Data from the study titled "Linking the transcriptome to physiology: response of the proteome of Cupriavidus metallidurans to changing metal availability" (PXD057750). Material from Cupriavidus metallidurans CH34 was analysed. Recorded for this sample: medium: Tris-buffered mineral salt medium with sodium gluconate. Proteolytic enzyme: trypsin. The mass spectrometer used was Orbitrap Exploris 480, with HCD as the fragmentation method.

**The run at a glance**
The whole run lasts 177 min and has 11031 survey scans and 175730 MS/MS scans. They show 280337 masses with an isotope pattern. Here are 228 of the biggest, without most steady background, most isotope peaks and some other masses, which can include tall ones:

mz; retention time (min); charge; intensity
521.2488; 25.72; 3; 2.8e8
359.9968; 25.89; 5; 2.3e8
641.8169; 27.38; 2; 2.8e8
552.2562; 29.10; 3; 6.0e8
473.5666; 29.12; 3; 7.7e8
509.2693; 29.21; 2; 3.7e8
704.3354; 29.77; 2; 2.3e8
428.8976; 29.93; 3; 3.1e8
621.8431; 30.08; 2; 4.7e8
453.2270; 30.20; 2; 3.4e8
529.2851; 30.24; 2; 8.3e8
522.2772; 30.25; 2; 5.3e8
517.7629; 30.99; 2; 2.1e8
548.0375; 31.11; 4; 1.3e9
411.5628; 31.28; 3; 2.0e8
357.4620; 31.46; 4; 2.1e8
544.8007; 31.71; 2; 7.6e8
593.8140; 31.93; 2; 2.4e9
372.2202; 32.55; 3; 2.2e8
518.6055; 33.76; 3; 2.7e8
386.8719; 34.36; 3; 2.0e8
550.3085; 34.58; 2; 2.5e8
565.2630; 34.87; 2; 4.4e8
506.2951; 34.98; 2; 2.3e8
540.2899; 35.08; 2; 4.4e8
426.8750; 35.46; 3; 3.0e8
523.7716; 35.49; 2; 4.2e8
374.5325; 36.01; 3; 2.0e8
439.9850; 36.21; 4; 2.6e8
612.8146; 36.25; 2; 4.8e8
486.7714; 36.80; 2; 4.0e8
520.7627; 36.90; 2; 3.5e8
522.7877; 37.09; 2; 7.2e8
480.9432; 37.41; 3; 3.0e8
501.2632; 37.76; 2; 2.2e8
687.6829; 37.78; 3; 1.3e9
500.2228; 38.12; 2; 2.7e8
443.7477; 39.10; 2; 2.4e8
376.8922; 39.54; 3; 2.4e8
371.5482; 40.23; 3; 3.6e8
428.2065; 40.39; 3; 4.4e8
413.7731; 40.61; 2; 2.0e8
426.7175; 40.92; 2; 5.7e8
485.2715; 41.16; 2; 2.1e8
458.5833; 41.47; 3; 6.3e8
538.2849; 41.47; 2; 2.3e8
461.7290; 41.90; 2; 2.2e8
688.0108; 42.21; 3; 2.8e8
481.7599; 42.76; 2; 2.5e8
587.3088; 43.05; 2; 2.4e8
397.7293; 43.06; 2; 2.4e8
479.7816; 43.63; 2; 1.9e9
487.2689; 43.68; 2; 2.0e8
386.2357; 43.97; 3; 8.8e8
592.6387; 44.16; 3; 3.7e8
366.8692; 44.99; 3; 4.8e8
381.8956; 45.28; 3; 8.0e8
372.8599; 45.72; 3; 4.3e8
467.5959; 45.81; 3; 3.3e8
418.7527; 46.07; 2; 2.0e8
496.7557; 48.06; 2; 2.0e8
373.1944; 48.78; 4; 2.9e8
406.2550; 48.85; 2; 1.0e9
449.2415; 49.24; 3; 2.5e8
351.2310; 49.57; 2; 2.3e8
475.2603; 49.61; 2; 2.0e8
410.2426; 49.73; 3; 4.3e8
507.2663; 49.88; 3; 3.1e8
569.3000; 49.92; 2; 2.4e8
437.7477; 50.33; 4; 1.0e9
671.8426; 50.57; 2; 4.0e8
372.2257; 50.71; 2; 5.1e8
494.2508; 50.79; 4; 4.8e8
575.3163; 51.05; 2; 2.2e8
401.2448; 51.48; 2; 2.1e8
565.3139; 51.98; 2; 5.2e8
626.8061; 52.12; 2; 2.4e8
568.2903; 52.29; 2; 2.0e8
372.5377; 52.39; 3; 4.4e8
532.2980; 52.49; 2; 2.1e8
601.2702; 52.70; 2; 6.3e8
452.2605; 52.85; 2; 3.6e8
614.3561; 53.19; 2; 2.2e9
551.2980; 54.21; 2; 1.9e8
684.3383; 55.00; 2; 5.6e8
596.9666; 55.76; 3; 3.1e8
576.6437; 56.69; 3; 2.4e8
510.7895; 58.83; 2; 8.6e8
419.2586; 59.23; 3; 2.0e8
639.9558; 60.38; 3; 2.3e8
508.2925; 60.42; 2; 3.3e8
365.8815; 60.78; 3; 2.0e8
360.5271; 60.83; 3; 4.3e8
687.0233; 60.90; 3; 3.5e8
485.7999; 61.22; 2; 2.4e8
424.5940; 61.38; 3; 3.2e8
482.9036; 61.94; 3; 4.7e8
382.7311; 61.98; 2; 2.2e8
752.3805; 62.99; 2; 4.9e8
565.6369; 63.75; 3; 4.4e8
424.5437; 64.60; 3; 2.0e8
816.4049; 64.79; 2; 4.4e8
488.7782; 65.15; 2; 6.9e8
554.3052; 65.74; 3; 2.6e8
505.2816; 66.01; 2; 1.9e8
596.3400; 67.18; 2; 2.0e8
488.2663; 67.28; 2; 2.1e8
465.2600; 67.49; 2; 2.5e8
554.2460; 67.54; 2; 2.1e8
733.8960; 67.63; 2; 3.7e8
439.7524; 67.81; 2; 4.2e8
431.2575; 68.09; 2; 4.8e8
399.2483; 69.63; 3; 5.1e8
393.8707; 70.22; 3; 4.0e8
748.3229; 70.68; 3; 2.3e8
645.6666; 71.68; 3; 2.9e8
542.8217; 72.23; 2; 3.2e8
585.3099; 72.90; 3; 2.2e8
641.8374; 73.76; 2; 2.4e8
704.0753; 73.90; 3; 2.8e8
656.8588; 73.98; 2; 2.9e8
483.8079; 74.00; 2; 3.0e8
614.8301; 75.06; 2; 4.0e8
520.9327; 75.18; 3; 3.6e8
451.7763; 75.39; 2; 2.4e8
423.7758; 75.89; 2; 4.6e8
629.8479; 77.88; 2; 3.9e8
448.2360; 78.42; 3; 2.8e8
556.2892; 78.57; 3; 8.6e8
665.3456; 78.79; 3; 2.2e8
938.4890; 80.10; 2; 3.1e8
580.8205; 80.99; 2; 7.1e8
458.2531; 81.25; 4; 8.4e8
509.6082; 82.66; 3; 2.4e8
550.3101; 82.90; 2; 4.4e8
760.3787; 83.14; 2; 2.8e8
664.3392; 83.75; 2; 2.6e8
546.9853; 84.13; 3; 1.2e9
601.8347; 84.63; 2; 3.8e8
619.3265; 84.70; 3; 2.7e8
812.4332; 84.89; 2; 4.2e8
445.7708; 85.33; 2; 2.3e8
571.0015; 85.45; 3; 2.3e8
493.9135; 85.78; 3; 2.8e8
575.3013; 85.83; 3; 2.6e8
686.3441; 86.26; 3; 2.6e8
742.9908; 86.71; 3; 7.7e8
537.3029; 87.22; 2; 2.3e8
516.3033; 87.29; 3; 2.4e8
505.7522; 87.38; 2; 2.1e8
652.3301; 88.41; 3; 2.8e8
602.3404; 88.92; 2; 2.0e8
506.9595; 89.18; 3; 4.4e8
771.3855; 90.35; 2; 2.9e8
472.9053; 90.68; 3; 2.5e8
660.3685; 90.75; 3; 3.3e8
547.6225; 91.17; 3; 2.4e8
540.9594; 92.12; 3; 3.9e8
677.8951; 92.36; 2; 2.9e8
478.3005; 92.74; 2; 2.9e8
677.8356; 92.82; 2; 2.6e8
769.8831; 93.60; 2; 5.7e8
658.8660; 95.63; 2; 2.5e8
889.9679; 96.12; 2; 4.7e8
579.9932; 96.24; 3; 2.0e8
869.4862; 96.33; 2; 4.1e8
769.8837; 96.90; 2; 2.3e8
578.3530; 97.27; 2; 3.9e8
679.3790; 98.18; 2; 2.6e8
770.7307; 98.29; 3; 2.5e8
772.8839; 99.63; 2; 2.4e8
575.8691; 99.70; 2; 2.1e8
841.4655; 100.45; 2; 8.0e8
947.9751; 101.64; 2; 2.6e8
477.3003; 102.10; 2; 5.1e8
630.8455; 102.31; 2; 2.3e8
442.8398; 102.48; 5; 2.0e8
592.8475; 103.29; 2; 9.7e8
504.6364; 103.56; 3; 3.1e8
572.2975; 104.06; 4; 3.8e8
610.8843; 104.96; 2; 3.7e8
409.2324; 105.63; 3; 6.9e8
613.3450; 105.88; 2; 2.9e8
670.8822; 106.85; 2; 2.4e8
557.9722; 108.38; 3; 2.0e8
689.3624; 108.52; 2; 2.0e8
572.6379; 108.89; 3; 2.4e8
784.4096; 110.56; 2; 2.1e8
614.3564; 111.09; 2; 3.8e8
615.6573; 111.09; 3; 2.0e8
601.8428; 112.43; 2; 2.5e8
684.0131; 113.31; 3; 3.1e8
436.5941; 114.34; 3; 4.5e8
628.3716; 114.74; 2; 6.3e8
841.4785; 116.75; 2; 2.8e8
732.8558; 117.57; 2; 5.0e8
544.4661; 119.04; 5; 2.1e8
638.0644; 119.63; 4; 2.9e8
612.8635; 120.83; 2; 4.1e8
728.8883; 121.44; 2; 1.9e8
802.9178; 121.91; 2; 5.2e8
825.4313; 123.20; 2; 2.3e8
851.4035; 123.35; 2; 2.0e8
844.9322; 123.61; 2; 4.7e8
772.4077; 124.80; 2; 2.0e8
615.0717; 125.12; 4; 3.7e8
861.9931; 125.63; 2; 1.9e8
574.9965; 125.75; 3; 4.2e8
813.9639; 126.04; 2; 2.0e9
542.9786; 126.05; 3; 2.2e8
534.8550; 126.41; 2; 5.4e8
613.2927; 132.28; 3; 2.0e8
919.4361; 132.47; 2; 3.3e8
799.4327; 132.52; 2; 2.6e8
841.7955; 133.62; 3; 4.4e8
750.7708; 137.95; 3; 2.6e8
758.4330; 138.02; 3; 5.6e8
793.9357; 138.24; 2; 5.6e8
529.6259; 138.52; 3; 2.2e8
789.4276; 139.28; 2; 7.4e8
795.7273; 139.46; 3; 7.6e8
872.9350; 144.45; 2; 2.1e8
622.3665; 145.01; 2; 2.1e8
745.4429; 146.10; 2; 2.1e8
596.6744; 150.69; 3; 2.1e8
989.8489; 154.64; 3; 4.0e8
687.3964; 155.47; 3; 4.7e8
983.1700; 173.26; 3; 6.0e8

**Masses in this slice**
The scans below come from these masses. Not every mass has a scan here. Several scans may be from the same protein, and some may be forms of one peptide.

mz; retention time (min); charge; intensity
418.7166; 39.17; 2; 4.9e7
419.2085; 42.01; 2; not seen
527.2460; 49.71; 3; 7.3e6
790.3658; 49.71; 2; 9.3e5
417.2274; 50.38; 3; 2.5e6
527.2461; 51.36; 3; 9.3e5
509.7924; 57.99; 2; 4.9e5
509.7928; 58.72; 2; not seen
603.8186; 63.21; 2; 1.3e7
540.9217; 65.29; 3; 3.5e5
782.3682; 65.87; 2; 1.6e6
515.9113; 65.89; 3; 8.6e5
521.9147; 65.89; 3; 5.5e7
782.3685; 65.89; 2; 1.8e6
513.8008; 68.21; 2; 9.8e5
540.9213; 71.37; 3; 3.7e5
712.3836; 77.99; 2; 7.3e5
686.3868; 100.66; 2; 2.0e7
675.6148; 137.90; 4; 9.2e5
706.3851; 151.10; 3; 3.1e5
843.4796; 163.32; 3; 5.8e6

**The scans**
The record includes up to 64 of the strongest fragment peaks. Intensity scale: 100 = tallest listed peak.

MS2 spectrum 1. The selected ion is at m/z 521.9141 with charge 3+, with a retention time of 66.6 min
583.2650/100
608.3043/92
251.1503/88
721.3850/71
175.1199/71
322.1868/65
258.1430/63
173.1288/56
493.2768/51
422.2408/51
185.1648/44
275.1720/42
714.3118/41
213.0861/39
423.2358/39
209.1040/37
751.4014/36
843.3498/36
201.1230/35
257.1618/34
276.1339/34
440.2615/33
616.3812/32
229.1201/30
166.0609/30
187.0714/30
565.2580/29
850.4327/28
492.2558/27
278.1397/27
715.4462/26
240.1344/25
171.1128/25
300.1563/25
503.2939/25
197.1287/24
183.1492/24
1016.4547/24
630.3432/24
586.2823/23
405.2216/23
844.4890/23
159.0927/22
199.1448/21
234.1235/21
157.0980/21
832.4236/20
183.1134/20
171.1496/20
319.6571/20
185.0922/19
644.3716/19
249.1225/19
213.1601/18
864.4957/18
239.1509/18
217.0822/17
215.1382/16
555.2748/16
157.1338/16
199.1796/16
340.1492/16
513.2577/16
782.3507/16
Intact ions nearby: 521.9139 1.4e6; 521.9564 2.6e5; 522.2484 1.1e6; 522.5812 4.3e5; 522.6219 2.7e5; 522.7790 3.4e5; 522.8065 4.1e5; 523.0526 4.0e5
Best hit: IHATC(+57.02)MELDAFQK (99%)
Ions assigned: y(2) (275.1720), y(3) (422.2408), y(4) (493.2768), y(5) (608.3043), y(6) (721.3850), y(7) (850.4327), b(2) (251.1503), b(3) (322.1868), b(4) (423.2358), b(5) (583.2650), b(6) (714.3118), b(7) (843.3498), y(2)-H2O (257.1618), y(2)-NH3 (258.1430), y(7)-H2O (832.4236), b(4)-H2O (405.2216), b(5)-H2O (565.2580), a(5) (555.2748), internal DA (187.0714), internal LD-CO (201.1230), internal HA (209.1040), internal LD (229.1201), internal FQ (276.1339), internal LDA (300.1563)

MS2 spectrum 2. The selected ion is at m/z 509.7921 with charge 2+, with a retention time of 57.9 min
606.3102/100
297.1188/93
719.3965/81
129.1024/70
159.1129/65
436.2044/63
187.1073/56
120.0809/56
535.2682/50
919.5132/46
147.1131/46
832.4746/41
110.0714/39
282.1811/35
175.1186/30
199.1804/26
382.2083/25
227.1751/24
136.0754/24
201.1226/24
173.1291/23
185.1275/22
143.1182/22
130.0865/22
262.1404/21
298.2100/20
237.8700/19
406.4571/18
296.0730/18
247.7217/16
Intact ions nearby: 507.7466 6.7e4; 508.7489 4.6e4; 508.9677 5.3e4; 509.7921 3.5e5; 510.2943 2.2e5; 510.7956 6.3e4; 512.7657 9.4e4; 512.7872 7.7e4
Best hit: VSLLAVSSDK (99%)
Ions assigned: y(1) (147.1131), y(2) (262.1404), y(4) (436.2044), y(5) (535.2682), y(6) (606.3102), y(7) (719.3965), y(8) (832.4746), y(9) (919.5132), b(2) (187.1073), y(1)-H2O (129.1024), y(1)-NH3 (130.0865), b(3)-H2O (282.1811), a(2) (159.1129), internal SL-CO (173.1291), internal LA (185.1275), internal LL-CO (199.1804), internal SL (201.1226), internal LL (227.1751)

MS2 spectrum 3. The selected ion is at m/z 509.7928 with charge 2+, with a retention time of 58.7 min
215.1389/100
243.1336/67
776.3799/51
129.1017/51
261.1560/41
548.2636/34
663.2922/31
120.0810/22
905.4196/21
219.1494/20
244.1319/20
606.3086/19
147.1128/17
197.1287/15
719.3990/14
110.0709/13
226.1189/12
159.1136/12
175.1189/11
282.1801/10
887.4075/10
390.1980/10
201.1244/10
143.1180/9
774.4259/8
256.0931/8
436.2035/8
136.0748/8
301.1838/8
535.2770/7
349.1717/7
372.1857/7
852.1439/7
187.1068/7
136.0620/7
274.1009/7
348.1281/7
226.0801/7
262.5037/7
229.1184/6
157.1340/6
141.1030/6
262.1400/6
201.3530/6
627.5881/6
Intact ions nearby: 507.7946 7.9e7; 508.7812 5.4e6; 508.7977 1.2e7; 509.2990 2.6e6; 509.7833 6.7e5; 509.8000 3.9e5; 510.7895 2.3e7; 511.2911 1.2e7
The same precursor as scan 2. Recurring here: scan 2's b(2), y(1), y(2), y(4), y(5), y(6) and y(7).
Best hit: VSLLAVSSDK (99%)
Ions assigned: y(1) (147.1128), y(2) (262.1400), y(3) (349.1717), y(4) (436.2035), y(5) (535.2770), y(6) (606.3086), y(7) (719.3990), b(2) (187.1068), y(1)-H2O (129.1017), y(2)-H2O (244.1319), b(3)-H2O (282.1801), a(2) (159.1136)

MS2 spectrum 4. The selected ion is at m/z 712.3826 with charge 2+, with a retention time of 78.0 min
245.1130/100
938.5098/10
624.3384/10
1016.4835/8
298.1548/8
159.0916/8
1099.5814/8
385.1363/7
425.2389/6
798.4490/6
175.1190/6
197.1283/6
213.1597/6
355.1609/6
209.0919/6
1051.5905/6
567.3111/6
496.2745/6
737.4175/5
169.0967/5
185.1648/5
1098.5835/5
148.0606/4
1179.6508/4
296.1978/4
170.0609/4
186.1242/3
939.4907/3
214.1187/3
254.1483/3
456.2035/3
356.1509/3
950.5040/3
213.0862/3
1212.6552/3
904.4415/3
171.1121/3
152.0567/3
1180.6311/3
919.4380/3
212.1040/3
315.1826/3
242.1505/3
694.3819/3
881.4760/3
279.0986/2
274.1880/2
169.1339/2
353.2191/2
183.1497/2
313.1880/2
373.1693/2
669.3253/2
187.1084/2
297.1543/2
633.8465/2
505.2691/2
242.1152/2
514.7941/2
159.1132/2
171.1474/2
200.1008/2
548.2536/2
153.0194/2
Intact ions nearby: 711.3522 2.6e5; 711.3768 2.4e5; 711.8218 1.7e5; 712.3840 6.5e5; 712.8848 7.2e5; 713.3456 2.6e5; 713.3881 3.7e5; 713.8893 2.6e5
Best hit: WKPVVEAAGIQPE (99%)
Ions assigned: y(1) (148.0606), y(2) (245.1130), y(3) (373.1693), b(2) (315.1826), b(8) (881.4760), b(9) (938.5098), b(10) (1051.5905), b(11) (1179.6508), y(3)-H2O (355.1609), b(2)-NH3 (298.1548), internal PV-CO (169.1339), internal GI (171.1121), internal PV (197.1283), internal AAG (200.1008), internal IQ (242.1505), internal PVV (296.1978), internal AAGI (313.1880), internal PVVE (425.2389), internal PVVEA (496.2745), internal PVVEAA (567.3111), Imm-W (159.0916)

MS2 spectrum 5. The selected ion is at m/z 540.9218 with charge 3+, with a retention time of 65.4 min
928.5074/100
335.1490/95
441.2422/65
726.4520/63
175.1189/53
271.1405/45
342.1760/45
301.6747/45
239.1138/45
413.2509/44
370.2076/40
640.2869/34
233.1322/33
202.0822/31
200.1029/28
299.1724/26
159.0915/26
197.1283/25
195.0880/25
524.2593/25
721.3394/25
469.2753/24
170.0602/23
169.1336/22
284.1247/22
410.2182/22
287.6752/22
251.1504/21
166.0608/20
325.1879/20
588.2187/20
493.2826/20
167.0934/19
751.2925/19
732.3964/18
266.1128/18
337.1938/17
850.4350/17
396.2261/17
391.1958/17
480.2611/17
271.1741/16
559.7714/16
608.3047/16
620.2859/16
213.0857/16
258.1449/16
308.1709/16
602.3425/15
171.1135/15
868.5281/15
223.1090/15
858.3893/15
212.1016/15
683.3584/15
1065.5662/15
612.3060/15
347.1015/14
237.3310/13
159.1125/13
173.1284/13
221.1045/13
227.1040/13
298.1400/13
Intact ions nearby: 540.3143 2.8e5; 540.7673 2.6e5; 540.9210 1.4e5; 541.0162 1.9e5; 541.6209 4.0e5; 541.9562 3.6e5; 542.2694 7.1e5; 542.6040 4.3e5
Best hit: (+57.02)-IHATC(+57.02)MELDAFQK (20%); alternatively IH(+57.02)ATC(+57.02)MELDAFQK (15%)
The fragments leave the site open.
Ions assigned, assuming the first: y(4) (493.2826), y(5) (608.3047), y(7) (850.4350), b(1) (171.1135), b(2) (308.1709), b(4) (480.2611), b(5) (640.2869), y(2)-NH3 (258.1449)

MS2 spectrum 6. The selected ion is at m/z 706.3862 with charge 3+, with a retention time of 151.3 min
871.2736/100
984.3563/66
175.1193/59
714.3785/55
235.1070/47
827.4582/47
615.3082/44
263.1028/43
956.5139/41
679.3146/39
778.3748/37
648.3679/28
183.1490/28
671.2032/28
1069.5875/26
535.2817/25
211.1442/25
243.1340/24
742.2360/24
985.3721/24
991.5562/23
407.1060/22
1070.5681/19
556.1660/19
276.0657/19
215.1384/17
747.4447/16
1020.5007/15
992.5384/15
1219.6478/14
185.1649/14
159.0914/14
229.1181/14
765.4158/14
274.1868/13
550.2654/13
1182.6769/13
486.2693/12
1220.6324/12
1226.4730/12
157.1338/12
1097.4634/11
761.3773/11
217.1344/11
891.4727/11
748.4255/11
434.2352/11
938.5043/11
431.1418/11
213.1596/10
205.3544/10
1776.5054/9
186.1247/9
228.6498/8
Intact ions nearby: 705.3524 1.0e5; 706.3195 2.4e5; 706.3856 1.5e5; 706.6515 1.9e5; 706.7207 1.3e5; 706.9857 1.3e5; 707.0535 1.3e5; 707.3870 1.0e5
Best hit: DFVPIINVGGNPFVLTASTR (90%)
Ions assigned: y(1) (175.1193), y(4) (434.2352), y(5) (535.2817), y(6) (648.3679), y(7) (747.4447), y(9) (991.5562), y(12) (1219.6478), b(2) (263.1028), b(9)-NH3 (938.5043), a(2) (235.1070)

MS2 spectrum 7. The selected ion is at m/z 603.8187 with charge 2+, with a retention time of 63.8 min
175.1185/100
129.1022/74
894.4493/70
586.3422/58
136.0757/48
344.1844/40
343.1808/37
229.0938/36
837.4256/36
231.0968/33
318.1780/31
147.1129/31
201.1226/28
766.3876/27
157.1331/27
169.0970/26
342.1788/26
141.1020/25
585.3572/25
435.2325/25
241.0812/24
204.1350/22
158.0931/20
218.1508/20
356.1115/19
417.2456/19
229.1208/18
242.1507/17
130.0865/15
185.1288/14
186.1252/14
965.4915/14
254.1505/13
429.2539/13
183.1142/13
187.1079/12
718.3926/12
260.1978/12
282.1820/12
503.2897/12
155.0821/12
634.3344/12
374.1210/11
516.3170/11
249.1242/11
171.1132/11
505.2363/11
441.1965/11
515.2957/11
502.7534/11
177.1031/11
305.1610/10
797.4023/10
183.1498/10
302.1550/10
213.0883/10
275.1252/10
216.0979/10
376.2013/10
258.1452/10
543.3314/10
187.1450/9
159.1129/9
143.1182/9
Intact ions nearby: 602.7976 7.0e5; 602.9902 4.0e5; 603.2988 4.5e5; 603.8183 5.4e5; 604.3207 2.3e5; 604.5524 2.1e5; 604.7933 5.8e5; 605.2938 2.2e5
Best hit: AGIQATMVPYR (75%)
Ions assigned: y(1) (175.1185), y(3) (435.2325), y(6) (766.3876), y(7) (837.4256), y(8) (965.4915), b(3) (242.1507), y(1)-NH3 (158.0931), Imm-Y (136.0757)

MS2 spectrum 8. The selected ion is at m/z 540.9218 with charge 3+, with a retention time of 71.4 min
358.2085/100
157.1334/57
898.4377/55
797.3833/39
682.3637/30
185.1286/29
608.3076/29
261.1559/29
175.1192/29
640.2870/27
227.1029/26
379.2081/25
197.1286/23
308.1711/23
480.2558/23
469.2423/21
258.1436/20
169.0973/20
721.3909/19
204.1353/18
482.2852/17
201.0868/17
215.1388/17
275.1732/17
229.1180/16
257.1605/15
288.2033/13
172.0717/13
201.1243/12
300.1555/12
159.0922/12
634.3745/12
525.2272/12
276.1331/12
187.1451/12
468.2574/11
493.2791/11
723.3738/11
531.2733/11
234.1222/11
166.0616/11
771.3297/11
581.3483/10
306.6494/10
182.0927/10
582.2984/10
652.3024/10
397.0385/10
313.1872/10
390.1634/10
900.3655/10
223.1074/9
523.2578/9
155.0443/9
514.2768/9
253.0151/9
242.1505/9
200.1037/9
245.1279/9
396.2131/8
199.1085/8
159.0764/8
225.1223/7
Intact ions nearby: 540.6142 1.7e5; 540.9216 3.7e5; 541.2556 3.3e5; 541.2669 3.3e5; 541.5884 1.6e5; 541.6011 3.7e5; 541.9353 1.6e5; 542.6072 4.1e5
Relative to scan 1, this peptide measures about 57.02 Da heavier. The peaks in common include scan 1's y(2), y(4), y(5) and y(6). Moved by the same mass: scan 1's b(2) to 308.1711, b(3) to 379.2081, b(4) to 480.2558, b(5) to 640.2870, b(6) to 771.3297.
Best hit: (+57.02)-IHATC(+57.02)MELDAFQK (50%); alternatively IH(+57.02)ATC(+57.02)MELDAFQK (20%)
The fragments leave the site open.
Ions assigned, assuming the first: y(2) (275.1732), y(4) (493.2791), y(5) (608.3076), y(6) (721.3909), b(2) (308.1711), b(3) (379.2081), b(4) (480.2558), b(5) (640.2870), b(6) (771.3297), b(7) (900.3655), y(2)-H2O (257.1605), y(2)-NH3 (258.1436)

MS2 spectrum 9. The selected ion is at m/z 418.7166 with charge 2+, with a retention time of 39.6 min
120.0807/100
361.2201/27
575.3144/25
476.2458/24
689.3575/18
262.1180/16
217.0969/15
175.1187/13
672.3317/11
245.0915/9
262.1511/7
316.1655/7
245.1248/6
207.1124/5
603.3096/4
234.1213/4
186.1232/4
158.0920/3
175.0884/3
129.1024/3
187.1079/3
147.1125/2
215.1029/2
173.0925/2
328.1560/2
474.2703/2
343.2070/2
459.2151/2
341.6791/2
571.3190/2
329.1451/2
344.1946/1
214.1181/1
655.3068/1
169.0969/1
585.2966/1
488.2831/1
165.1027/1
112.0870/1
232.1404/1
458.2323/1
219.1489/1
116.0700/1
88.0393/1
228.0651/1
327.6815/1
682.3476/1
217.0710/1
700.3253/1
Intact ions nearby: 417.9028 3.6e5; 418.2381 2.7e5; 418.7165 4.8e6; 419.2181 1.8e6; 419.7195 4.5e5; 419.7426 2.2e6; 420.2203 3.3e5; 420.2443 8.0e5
Best hit: FNVDVSR (99%)
Ions assigned: y(1) (175.1187), y(2) (262.1511), y(3) (361.2201), y(4) (476.2458), y(5) (575.3144), y(6) (689.3575), b(2) (262.1180), y(1)-NH3 (158.0920), y(2)-NH3 (245.1248), y(3)-H2O (343.2070), y(3)-NH3 (344.1946), y(4)-H2O (458.2323), y(4)-NH3 (459.2151), y(6)-NH3 (672.3317), b(2)-NH3 (245.0915), a(2) (234.1213), internal VS-H2O (169.0969), internal NV-CO (186.1232), internal VS (187.1079), internal NV (214.1181), internal VD (215.1029), internal NVD (329.1451), Imm-D (88.0393), Imm-R-NH3 (112.0870), Imm-F (120.0807)

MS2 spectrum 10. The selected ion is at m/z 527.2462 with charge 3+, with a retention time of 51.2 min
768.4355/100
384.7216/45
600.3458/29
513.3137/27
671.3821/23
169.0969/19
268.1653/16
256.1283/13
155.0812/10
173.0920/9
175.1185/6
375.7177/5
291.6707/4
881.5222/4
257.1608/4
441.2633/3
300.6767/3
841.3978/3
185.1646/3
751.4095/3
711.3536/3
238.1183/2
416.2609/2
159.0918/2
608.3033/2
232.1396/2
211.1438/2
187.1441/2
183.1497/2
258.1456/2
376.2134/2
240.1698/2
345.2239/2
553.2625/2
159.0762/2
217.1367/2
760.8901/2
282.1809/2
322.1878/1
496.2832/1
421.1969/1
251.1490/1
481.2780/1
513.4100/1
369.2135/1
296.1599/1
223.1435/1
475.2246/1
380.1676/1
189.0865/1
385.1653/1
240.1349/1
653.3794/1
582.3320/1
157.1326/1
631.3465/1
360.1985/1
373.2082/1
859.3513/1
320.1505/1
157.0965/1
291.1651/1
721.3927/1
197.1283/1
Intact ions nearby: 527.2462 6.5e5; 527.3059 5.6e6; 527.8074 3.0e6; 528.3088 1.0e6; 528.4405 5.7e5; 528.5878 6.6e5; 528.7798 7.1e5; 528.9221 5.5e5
Relative to scan 1, this peptide measures about 16.00 Da heavier. Shared peaks include that scan's b(2), b(3), y(5) and y(6). Moved by the same mass: scan 1's b(7) to 859.3513.
Best hit: IHATC(+57.02)M(+15.99)ELDAFQK (90%)
Ions assigned: y(5) (608.3033), y(6) (721.3927), b(2) (251.1490), b(3) (322.1878), b(7) (859.3513), y(2)-H2O (257.1608), y(2)-NH3 (258.1456)
Probable second peptide in the scan: ATLPASPAIGR [z=2] - b(2) (173.0920), y(1) (175.1185), y(2) (232.1396), y(3) (345.2239), y(4) (416.2609), y(5) (513.3137), y(6) (600.3458), y(7) (671.3821), y(8) (768.4355), y(9) (881.5222)

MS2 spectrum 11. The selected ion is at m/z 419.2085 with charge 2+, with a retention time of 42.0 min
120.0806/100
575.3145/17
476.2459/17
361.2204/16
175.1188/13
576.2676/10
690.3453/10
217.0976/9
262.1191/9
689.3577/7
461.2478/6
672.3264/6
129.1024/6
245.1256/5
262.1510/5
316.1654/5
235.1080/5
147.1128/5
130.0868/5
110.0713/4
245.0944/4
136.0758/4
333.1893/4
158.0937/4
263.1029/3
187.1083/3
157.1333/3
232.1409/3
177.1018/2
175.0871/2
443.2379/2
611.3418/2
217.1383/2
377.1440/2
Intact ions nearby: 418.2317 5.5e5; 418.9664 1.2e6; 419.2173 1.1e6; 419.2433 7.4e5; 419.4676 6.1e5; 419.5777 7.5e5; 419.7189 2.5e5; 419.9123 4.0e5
Compared with scan 9, this peptide measures about 0.98 Da heavier. Shared peaks include that scan's y(1), y(2), y(3), y(4) and y(5). Shifted by that mass: scan 9's b(2) to 263.1029, y(6) to 690.3453.
Best hit: FN(+0.98)VDVSR (95%)
Ions assigned: y(1) (175.1188), y(2) (262.1510), y(3) (361.2204), y(4) (476.2459), y(5) (575.3145), y(6) (690.3453), b(2) (263.1029), b(5) (576.2676), y(1)-NH3 (158.0937), y(2)-NH3 (245.1256), y(6)-H2O (672.3264), b(2)-H2O (245.0944), a(2) (235.1080), internal VS (187.1083), Imm-F (120.0806)

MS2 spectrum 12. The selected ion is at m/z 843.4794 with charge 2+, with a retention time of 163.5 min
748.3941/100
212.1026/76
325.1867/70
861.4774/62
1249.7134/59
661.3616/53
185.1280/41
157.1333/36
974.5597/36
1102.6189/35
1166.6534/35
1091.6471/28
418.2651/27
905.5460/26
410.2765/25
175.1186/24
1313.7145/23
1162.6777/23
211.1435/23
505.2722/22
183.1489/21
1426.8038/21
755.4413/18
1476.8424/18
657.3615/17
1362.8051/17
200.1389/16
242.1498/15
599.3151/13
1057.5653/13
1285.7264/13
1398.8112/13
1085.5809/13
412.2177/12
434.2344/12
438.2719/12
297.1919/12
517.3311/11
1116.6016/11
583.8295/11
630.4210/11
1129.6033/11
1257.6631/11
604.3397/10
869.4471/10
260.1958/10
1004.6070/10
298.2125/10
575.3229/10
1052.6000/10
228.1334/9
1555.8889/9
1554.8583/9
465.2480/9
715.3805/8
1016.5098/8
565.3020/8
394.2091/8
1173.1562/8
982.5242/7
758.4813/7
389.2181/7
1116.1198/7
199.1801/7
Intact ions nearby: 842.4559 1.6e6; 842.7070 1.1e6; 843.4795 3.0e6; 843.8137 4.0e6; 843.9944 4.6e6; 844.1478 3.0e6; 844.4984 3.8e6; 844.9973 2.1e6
Best hit: no reliable match
Part of the spectrum fits: ALLTAERPSLNFLQLLSGVASATR [z=3] - y(1) (175.1186), b(2) (185.1280), b(3) (298.2125), y(4) (434.2344), y(5) (505.2722), y(6) (604.3397), y(7) (661.3616), y(8) (748.3941), b(7) (755.4413), y(9) (861.4774), y(10) (974.5597), y(11) (1102.6189), b(11) (1166.6534), b(12) (1313.7145), b(13) (1426.8038), b(14) (1554.8583)

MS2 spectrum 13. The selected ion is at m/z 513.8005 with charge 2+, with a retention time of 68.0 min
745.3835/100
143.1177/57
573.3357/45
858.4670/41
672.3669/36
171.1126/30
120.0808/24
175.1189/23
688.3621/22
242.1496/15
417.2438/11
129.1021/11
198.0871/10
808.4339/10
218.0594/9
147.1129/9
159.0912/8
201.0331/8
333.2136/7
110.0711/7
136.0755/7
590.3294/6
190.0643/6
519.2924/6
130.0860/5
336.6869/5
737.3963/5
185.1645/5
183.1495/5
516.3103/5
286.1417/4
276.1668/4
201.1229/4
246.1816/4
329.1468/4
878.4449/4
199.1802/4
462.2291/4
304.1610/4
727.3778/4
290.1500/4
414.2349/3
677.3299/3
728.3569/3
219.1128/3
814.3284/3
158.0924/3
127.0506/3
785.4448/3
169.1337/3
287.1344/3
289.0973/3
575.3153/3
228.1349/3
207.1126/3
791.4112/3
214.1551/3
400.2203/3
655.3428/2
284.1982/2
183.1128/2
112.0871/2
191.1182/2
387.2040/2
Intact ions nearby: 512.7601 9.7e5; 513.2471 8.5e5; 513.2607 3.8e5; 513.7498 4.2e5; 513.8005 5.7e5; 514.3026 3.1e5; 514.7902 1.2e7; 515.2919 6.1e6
Best hit: AGIIPLGETR (99%)
Ions assigned: y(1) (175.1189), y(2) (276.1668), y(4) (462.2291), y(5) (575.3153), y(6) (672.3669), y(6)++ (336.6869), y(7) (785.4448), b(3) (242.1496), y(1)-NH3 (158.0924), y(6)-NH3 (655.3428), a(3) (214.1551), Imm-R-NH3 (112.0871)
Probable second peptide in the scan: GC(+57.02)AFAWSVK [z=2] - y(1) (147.1129), b(2) (218.0594), y(2) (246.1816), b(3) (289.0973), y(3) (333.2136), y(4) (519.2924), y(5) (590.3294), y(6) (737.3963), y(7) (808.4339)

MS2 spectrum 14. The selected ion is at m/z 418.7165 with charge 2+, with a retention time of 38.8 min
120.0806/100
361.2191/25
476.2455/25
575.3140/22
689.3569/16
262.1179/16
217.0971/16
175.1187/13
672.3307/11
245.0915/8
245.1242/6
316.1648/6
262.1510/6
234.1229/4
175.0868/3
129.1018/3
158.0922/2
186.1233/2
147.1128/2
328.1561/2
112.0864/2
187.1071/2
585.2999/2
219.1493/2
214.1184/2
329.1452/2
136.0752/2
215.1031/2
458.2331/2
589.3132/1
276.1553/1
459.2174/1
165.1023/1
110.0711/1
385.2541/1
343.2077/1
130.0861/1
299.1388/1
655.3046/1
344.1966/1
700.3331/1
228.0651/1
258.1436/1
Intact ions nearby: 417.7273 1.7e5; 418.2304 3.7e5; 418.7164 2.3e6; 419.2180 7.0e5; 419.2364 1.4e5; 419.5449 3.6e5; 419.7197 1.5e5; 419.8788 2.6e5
Same precursor as scan 9. Shared peaks include that scan's b(2), y(1), y(2), y(3), y(4), y(5) and y(6).
Best hit: FNVDVSR (99%)
Ions assigned: y(1) (175.1187), y(2) (262.1510), y(3) (361.2191), y(4) (476.2455), y(5) (575.3140), y(6) (689.3569), b(2) (262.1179), y(1)-NH3 (158.0922), y(2)-NH3 (245.1242), y(3)-H2O (343.2077), y(3)-NH3 (344.1966), y(4)-H2O (458.2331), y(4)-NH3 (459.2174), y(6)-NH3 (672.3307), b(2)-NH3 (245.0915), a(2) (234.1229), internal NV-CO (186.1233), internal VS (187.1071), internal NV (214.1184), internal VD (215.1031), internal NVD (329.1452), Imm-R-NH3 (112.0864), Imm-F (120.0806)

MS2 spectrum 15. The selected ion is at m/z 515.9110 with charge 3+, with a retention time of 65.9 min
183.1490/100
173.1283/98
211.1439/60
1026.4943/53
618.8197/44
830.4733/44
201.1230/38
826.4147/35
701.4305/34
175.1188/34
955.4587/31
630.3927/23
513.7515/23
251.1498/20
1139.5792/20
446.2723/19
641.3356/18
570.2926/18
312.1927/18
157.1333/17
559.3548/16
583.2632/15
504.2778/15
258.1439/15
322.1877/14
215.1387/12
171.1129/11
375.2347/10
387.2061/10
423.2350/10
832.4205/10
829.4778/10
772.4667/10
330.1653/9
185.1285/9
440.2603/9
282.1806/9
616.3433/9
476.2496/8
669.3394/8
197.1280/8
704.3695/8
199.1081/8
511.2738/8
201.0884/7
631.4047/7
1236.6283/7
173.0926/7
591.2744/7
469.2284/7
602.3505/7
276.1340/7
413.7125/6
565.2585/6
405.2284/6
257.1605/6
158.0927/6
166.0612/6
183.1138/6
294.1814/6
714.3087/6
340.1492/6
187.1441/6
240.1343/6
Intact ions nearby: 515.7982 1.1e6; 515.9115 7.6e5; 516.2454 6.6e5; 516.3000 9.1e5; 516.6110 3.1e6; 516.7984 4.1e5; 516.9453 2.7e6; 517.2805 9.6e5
Best hit: IHATC(+57.02)ME(-18.01)LDAFQK (25%); alternatively IHATC(+57.02)MELD(-18.01)AFQK (10%)
The fragments leave the site open.
Ions assigned, assuming the first: y(7) (832.4205), b(2) (251.1498), b(3) (322.1877), b(4) (423.2350), b(5) (583.2632), b(6) (714.3087), y(2)-H2O (257.1605), y(2)-NH3 (258.1439), y(4)-NH3 (476.2496), y(5)-NH3 (591.2744), b(4)-H2O (405.2284), b(5)-H2O (565.2585)

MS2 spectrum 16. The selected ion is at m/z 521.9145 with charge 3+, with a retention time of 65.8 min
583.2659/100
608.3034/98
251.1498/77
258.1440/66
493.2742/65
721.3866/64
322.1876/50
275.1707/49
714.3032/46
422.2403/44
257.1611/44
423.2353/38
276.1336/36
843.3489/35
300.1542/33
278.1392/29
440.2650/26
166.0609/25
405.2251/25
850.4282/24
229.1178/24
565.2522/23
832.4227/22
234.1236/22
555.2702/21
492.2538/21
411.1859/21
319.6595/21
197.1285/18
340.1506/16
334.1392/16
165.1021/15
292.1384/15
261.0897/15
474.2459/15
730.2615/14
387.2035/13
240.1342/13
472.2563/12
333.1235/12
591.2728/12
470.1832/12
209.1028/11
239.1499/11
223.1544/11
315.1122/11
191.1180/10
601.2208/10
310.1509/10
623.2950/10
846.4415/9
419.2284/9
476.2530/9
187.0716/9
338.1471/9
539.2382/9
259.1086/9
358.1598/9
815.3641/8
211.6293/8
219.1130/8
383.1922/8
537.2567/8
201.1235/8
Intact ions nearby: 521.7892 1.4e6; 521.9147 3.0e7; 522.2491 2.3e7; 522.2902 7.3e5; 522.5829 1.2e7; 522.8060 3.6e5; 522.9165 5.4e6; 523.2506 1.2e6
The same precursor as scan 1. Recurring here: that scan's b(6), b(7), y(2), y(3), y(4), y(5), y(6) and y(7).
Best hit: IHATC(+57.02)MELDAFQK (99%)
Ions assigned: y(2) (275.1707), y(3) (422.2403), y(4) (493.2742), y(5) (608.3034), y(6) (721.3866), y(7) (850.4282), b(2) (251.1498), b(3) (322.1876), b(4) (423.2353), b(5) (583.2659), b(5)++ (292.1384), b(6) (714.3032), b(7) (843.3489), y(2)-H2O (257.1611), y(2)-NH3 (258.1440), y(4)-NH3 (476.2530), y(5)-NH3 (591.2728), y(7)-H2O (832.4227), b(4)-H2O (405.2251), b(5)-H2O (565.2522), a(2) (223.1544), a(5) (555.2702), internal DA (187.0716), internal AF-CO (191.1180), internal LD-CO (201.1235), internal HA (209.1028), internal AF (219.1130), internal LD (229.1178), internal ME (261.0897), internal FQ (276.1336), internal LDA (300.1542), internal HAT (310.1509), internal ATC(+57.02)-H2O (315.1122), internal ATC(+57.02) (333.1235), internal DAF (334.1392), internal ELD-H2O (340.1506), internal ELD (358.1598), internal HATC(+57.02) (470.1832)

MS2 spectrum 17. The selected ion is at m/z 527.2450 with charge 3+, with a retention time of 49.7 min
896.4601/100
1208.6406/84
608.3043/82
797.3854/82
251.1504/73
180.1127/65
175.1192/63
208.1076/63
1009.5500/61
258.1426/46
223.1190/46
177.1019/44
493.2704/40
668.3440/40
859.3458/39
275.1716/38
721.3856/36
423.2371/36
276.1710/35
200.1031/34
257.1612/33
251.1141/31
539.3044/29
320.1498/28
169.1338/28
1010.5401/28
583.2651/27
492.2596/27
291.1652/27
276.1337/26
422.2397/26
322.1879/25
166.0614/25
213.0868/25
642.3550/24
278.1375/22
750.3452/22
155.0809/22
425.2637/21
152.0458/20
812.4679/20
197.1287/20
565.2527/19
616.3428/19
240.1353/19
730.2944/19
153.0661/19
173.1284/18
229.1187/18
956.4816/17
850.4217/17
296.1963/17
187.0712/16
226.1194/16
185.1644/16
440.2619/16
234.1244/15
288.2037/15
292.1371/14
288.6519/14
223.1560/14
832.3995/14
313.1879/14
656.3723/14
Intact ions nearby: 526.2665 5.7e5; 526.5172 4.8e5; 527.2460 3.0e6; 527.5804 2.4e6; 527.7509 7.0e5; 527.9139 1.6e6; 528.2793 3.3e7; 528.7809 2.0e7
The same precursor as scan 10. The peaks in common include scan 10's b(2), b(3), b(7), y(5) and y(6).
Best hit: IHATC(+57.02)M(+15.99)ELDAFQK (99%)
Ions assigned: y(2) (275.1716), y(3) (422.2397), y(5) (608.3043), y(6) (721.3856), y(7) (850.4217), b(2) (251.1504), b(3) (322.1879), b(4) (423.2371), b(5) (583.2651), b(5)++ (292.1371), b(6) (730.2944), b(7) (859.3458), y(2)-H2O (257.1612), y(2)-NH3 (258.1426), b(5)-H2O (565.2527), a(2) (223.1560)

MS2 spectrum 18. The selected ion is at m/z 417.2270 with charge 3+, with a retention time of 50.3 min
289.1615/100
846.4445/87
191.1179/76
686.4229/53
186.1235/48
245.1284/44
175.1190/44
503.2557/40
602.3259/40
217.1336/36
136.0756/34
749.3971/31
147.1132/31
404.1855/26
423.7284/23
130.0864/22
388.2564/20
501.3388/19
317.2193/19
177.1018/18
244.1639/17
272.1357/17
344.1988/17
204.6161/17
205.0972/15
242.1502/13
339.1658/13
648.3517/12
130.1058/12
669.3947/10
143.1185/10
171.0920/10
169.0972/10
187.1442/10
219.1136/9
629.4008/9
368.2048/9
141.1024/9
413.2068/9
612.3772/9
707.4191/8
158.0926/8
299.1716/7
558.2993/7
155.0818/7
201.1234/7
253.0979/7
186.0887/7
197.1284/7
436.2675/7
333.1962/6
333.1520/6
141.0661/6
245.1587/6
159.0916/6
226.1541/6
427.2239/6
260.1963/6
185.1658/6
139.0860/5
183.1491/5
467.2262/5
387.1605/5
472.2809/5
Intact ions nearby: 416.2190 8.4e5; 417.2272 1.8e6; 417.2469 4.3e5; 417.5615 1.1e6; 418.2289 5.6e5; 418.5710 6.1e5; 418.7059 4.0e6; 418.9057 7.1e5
Best hit: AFGKPFVVDNR (99%)
Ions assigned: y(1) (175.1190), y(2) (289.1615), y(3) (404.1855), y(4) (503.2557), y(5) (602.3259), y(6) (749.3971), y(7) (846.4445), y(7)++ (423.7284), b(2) (219.1136), b(6) (648.3517), y(1)-NH3 (158.0926), y(2)-NH3 (272.1357), y(3)-NH3 (387.1605), a(2) (191.1179), internal FG-CO (177.1018), internal GK (186.1235), internal FG (205.0972), internal PF-CO (217.1336), internal KP (226.1541), internal PF (245.1284), internal PFV (344.1988)

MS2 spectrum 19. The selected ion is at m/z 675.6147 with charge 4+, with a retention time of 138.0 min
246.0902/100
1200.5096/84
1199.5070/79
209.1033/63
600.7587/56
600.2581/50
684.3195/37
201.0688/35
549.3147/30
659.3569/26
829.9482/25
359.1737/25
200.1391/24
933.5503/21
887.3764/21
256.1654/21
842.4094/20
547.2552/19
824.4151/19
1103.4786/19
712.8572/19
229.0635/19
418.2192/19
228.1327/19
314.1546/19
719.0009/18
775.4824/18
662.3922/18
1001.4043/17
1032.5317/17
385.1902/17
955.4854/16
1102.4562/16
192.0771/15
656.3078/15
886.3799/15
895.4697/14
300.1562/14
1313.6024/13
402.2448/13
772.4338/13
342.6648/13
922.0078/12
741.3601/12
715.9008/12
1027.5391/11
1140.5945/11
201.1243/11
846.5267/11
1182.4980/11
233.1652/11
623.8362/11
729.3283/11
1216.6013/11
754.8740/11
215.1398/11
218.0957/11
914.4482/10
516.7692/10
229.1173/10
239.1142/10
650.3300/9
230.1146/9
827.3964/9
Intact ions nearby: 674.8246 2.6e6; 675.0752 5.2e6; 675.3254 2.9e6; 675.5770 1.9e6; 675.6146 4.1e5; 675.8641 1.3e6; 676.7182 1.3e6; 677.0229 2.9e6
Best hit: AHPGALNVGHAGN(+0.98)GGLTQLSALLFLNR (60%); alternatively AHPGALN(+0.98)VGHAGNGGLTQLSALLFLNR (25%)
The fragments leave the site open.
Ions assigned, assuming the first: y(3) (402.2448), y(4) (549.3147), y(5) (662.3922), y(6) (775.4824), y(7) (846.5267), y(8) (933.5503), b(2) (209.1033), b(15)++ (656.3078), b(16)++ (712.8572), b(18)++ (827.3964), b(17)-NH3++ (754.8740), b(24)-H2O++ (1140.5945)

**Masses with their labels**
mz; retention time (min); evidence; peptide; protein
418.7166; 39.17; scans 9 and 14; FNVDVSR; maiA
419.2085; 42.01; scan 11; FN(+0.98)VDVSR; maiA
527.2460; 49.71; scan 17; IHATC(+57.02)M(+15.99)ELDAFQK; maiA
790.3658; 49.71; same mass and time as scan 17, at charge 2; IHATC(+57.02)M(+15.99)ELDAFQK; maiA
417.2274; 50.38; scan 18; AFGKPFVVDNR; bug
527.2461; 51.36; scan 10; IHATC(+57.02)M(+15.99)ELDAFQK; maiA
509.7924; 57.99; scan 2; VSLLAVSSDK; bug
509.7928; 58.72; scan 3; VSLLAVSSDK; bug
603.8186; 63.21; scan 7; AGIQATMVPYR (uncertain); bug, if the peptide is right
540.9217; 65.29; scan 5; (+57.02)-IHATC(+57.02)MELDAFQK (only a guess); maiA, if the peptide is right
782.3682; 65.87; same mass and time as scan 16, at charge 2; IHATC(+57.02)MELDAFQK; maiA
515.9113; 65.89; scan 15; IHATC(+57.02)ME(-18.01)LDAFQK (only a guess); maiA, if the peptide is right
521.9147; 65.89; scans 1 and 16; IHATC(+57.02)MELDAFQK; maiA
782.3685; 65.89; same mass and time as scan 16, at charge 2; IHATC(+57.02)MELDAFQK; maiA
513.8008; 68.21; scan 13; AGIIPLGETR; bug
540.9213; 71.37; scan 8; (+57.02)-IHATC(+57.02)MELDAFQK (uncertain); maiA, if the peptide is right
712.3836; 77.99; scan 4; WKPVVEAAGIQPE; bug
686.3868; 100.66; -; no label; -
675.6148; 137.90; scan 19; AHPGALNVGHAGN(+0.98)GGLTQLSALLFLNR (site uncertain); bug
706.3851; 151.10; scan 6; DFVPIINVGGNPFVLTASTR; bug
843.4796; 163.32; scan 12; no label; -

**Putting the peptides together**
- Scans 1, 9, 10, 11, 14, 16 and 17: 2 peptides of Maleylacetoacetate isomerase (maiA, Q1LRR0). These scans cover residues 180-186 and 193-205 of its 215 residues. Scans 5, 8 and 15 may belong here too.
- Scans 2, 3, 4, 6, 13, 18 and 19: 6 peptides of Extra-cytoplasmic solute receptor (bug, Q1LCR2). These scans cover residues 66-76, 122-141, 156-182, 226-235, 295-304 and 318-330 of its 330 residues. Scan 7 may belong here too.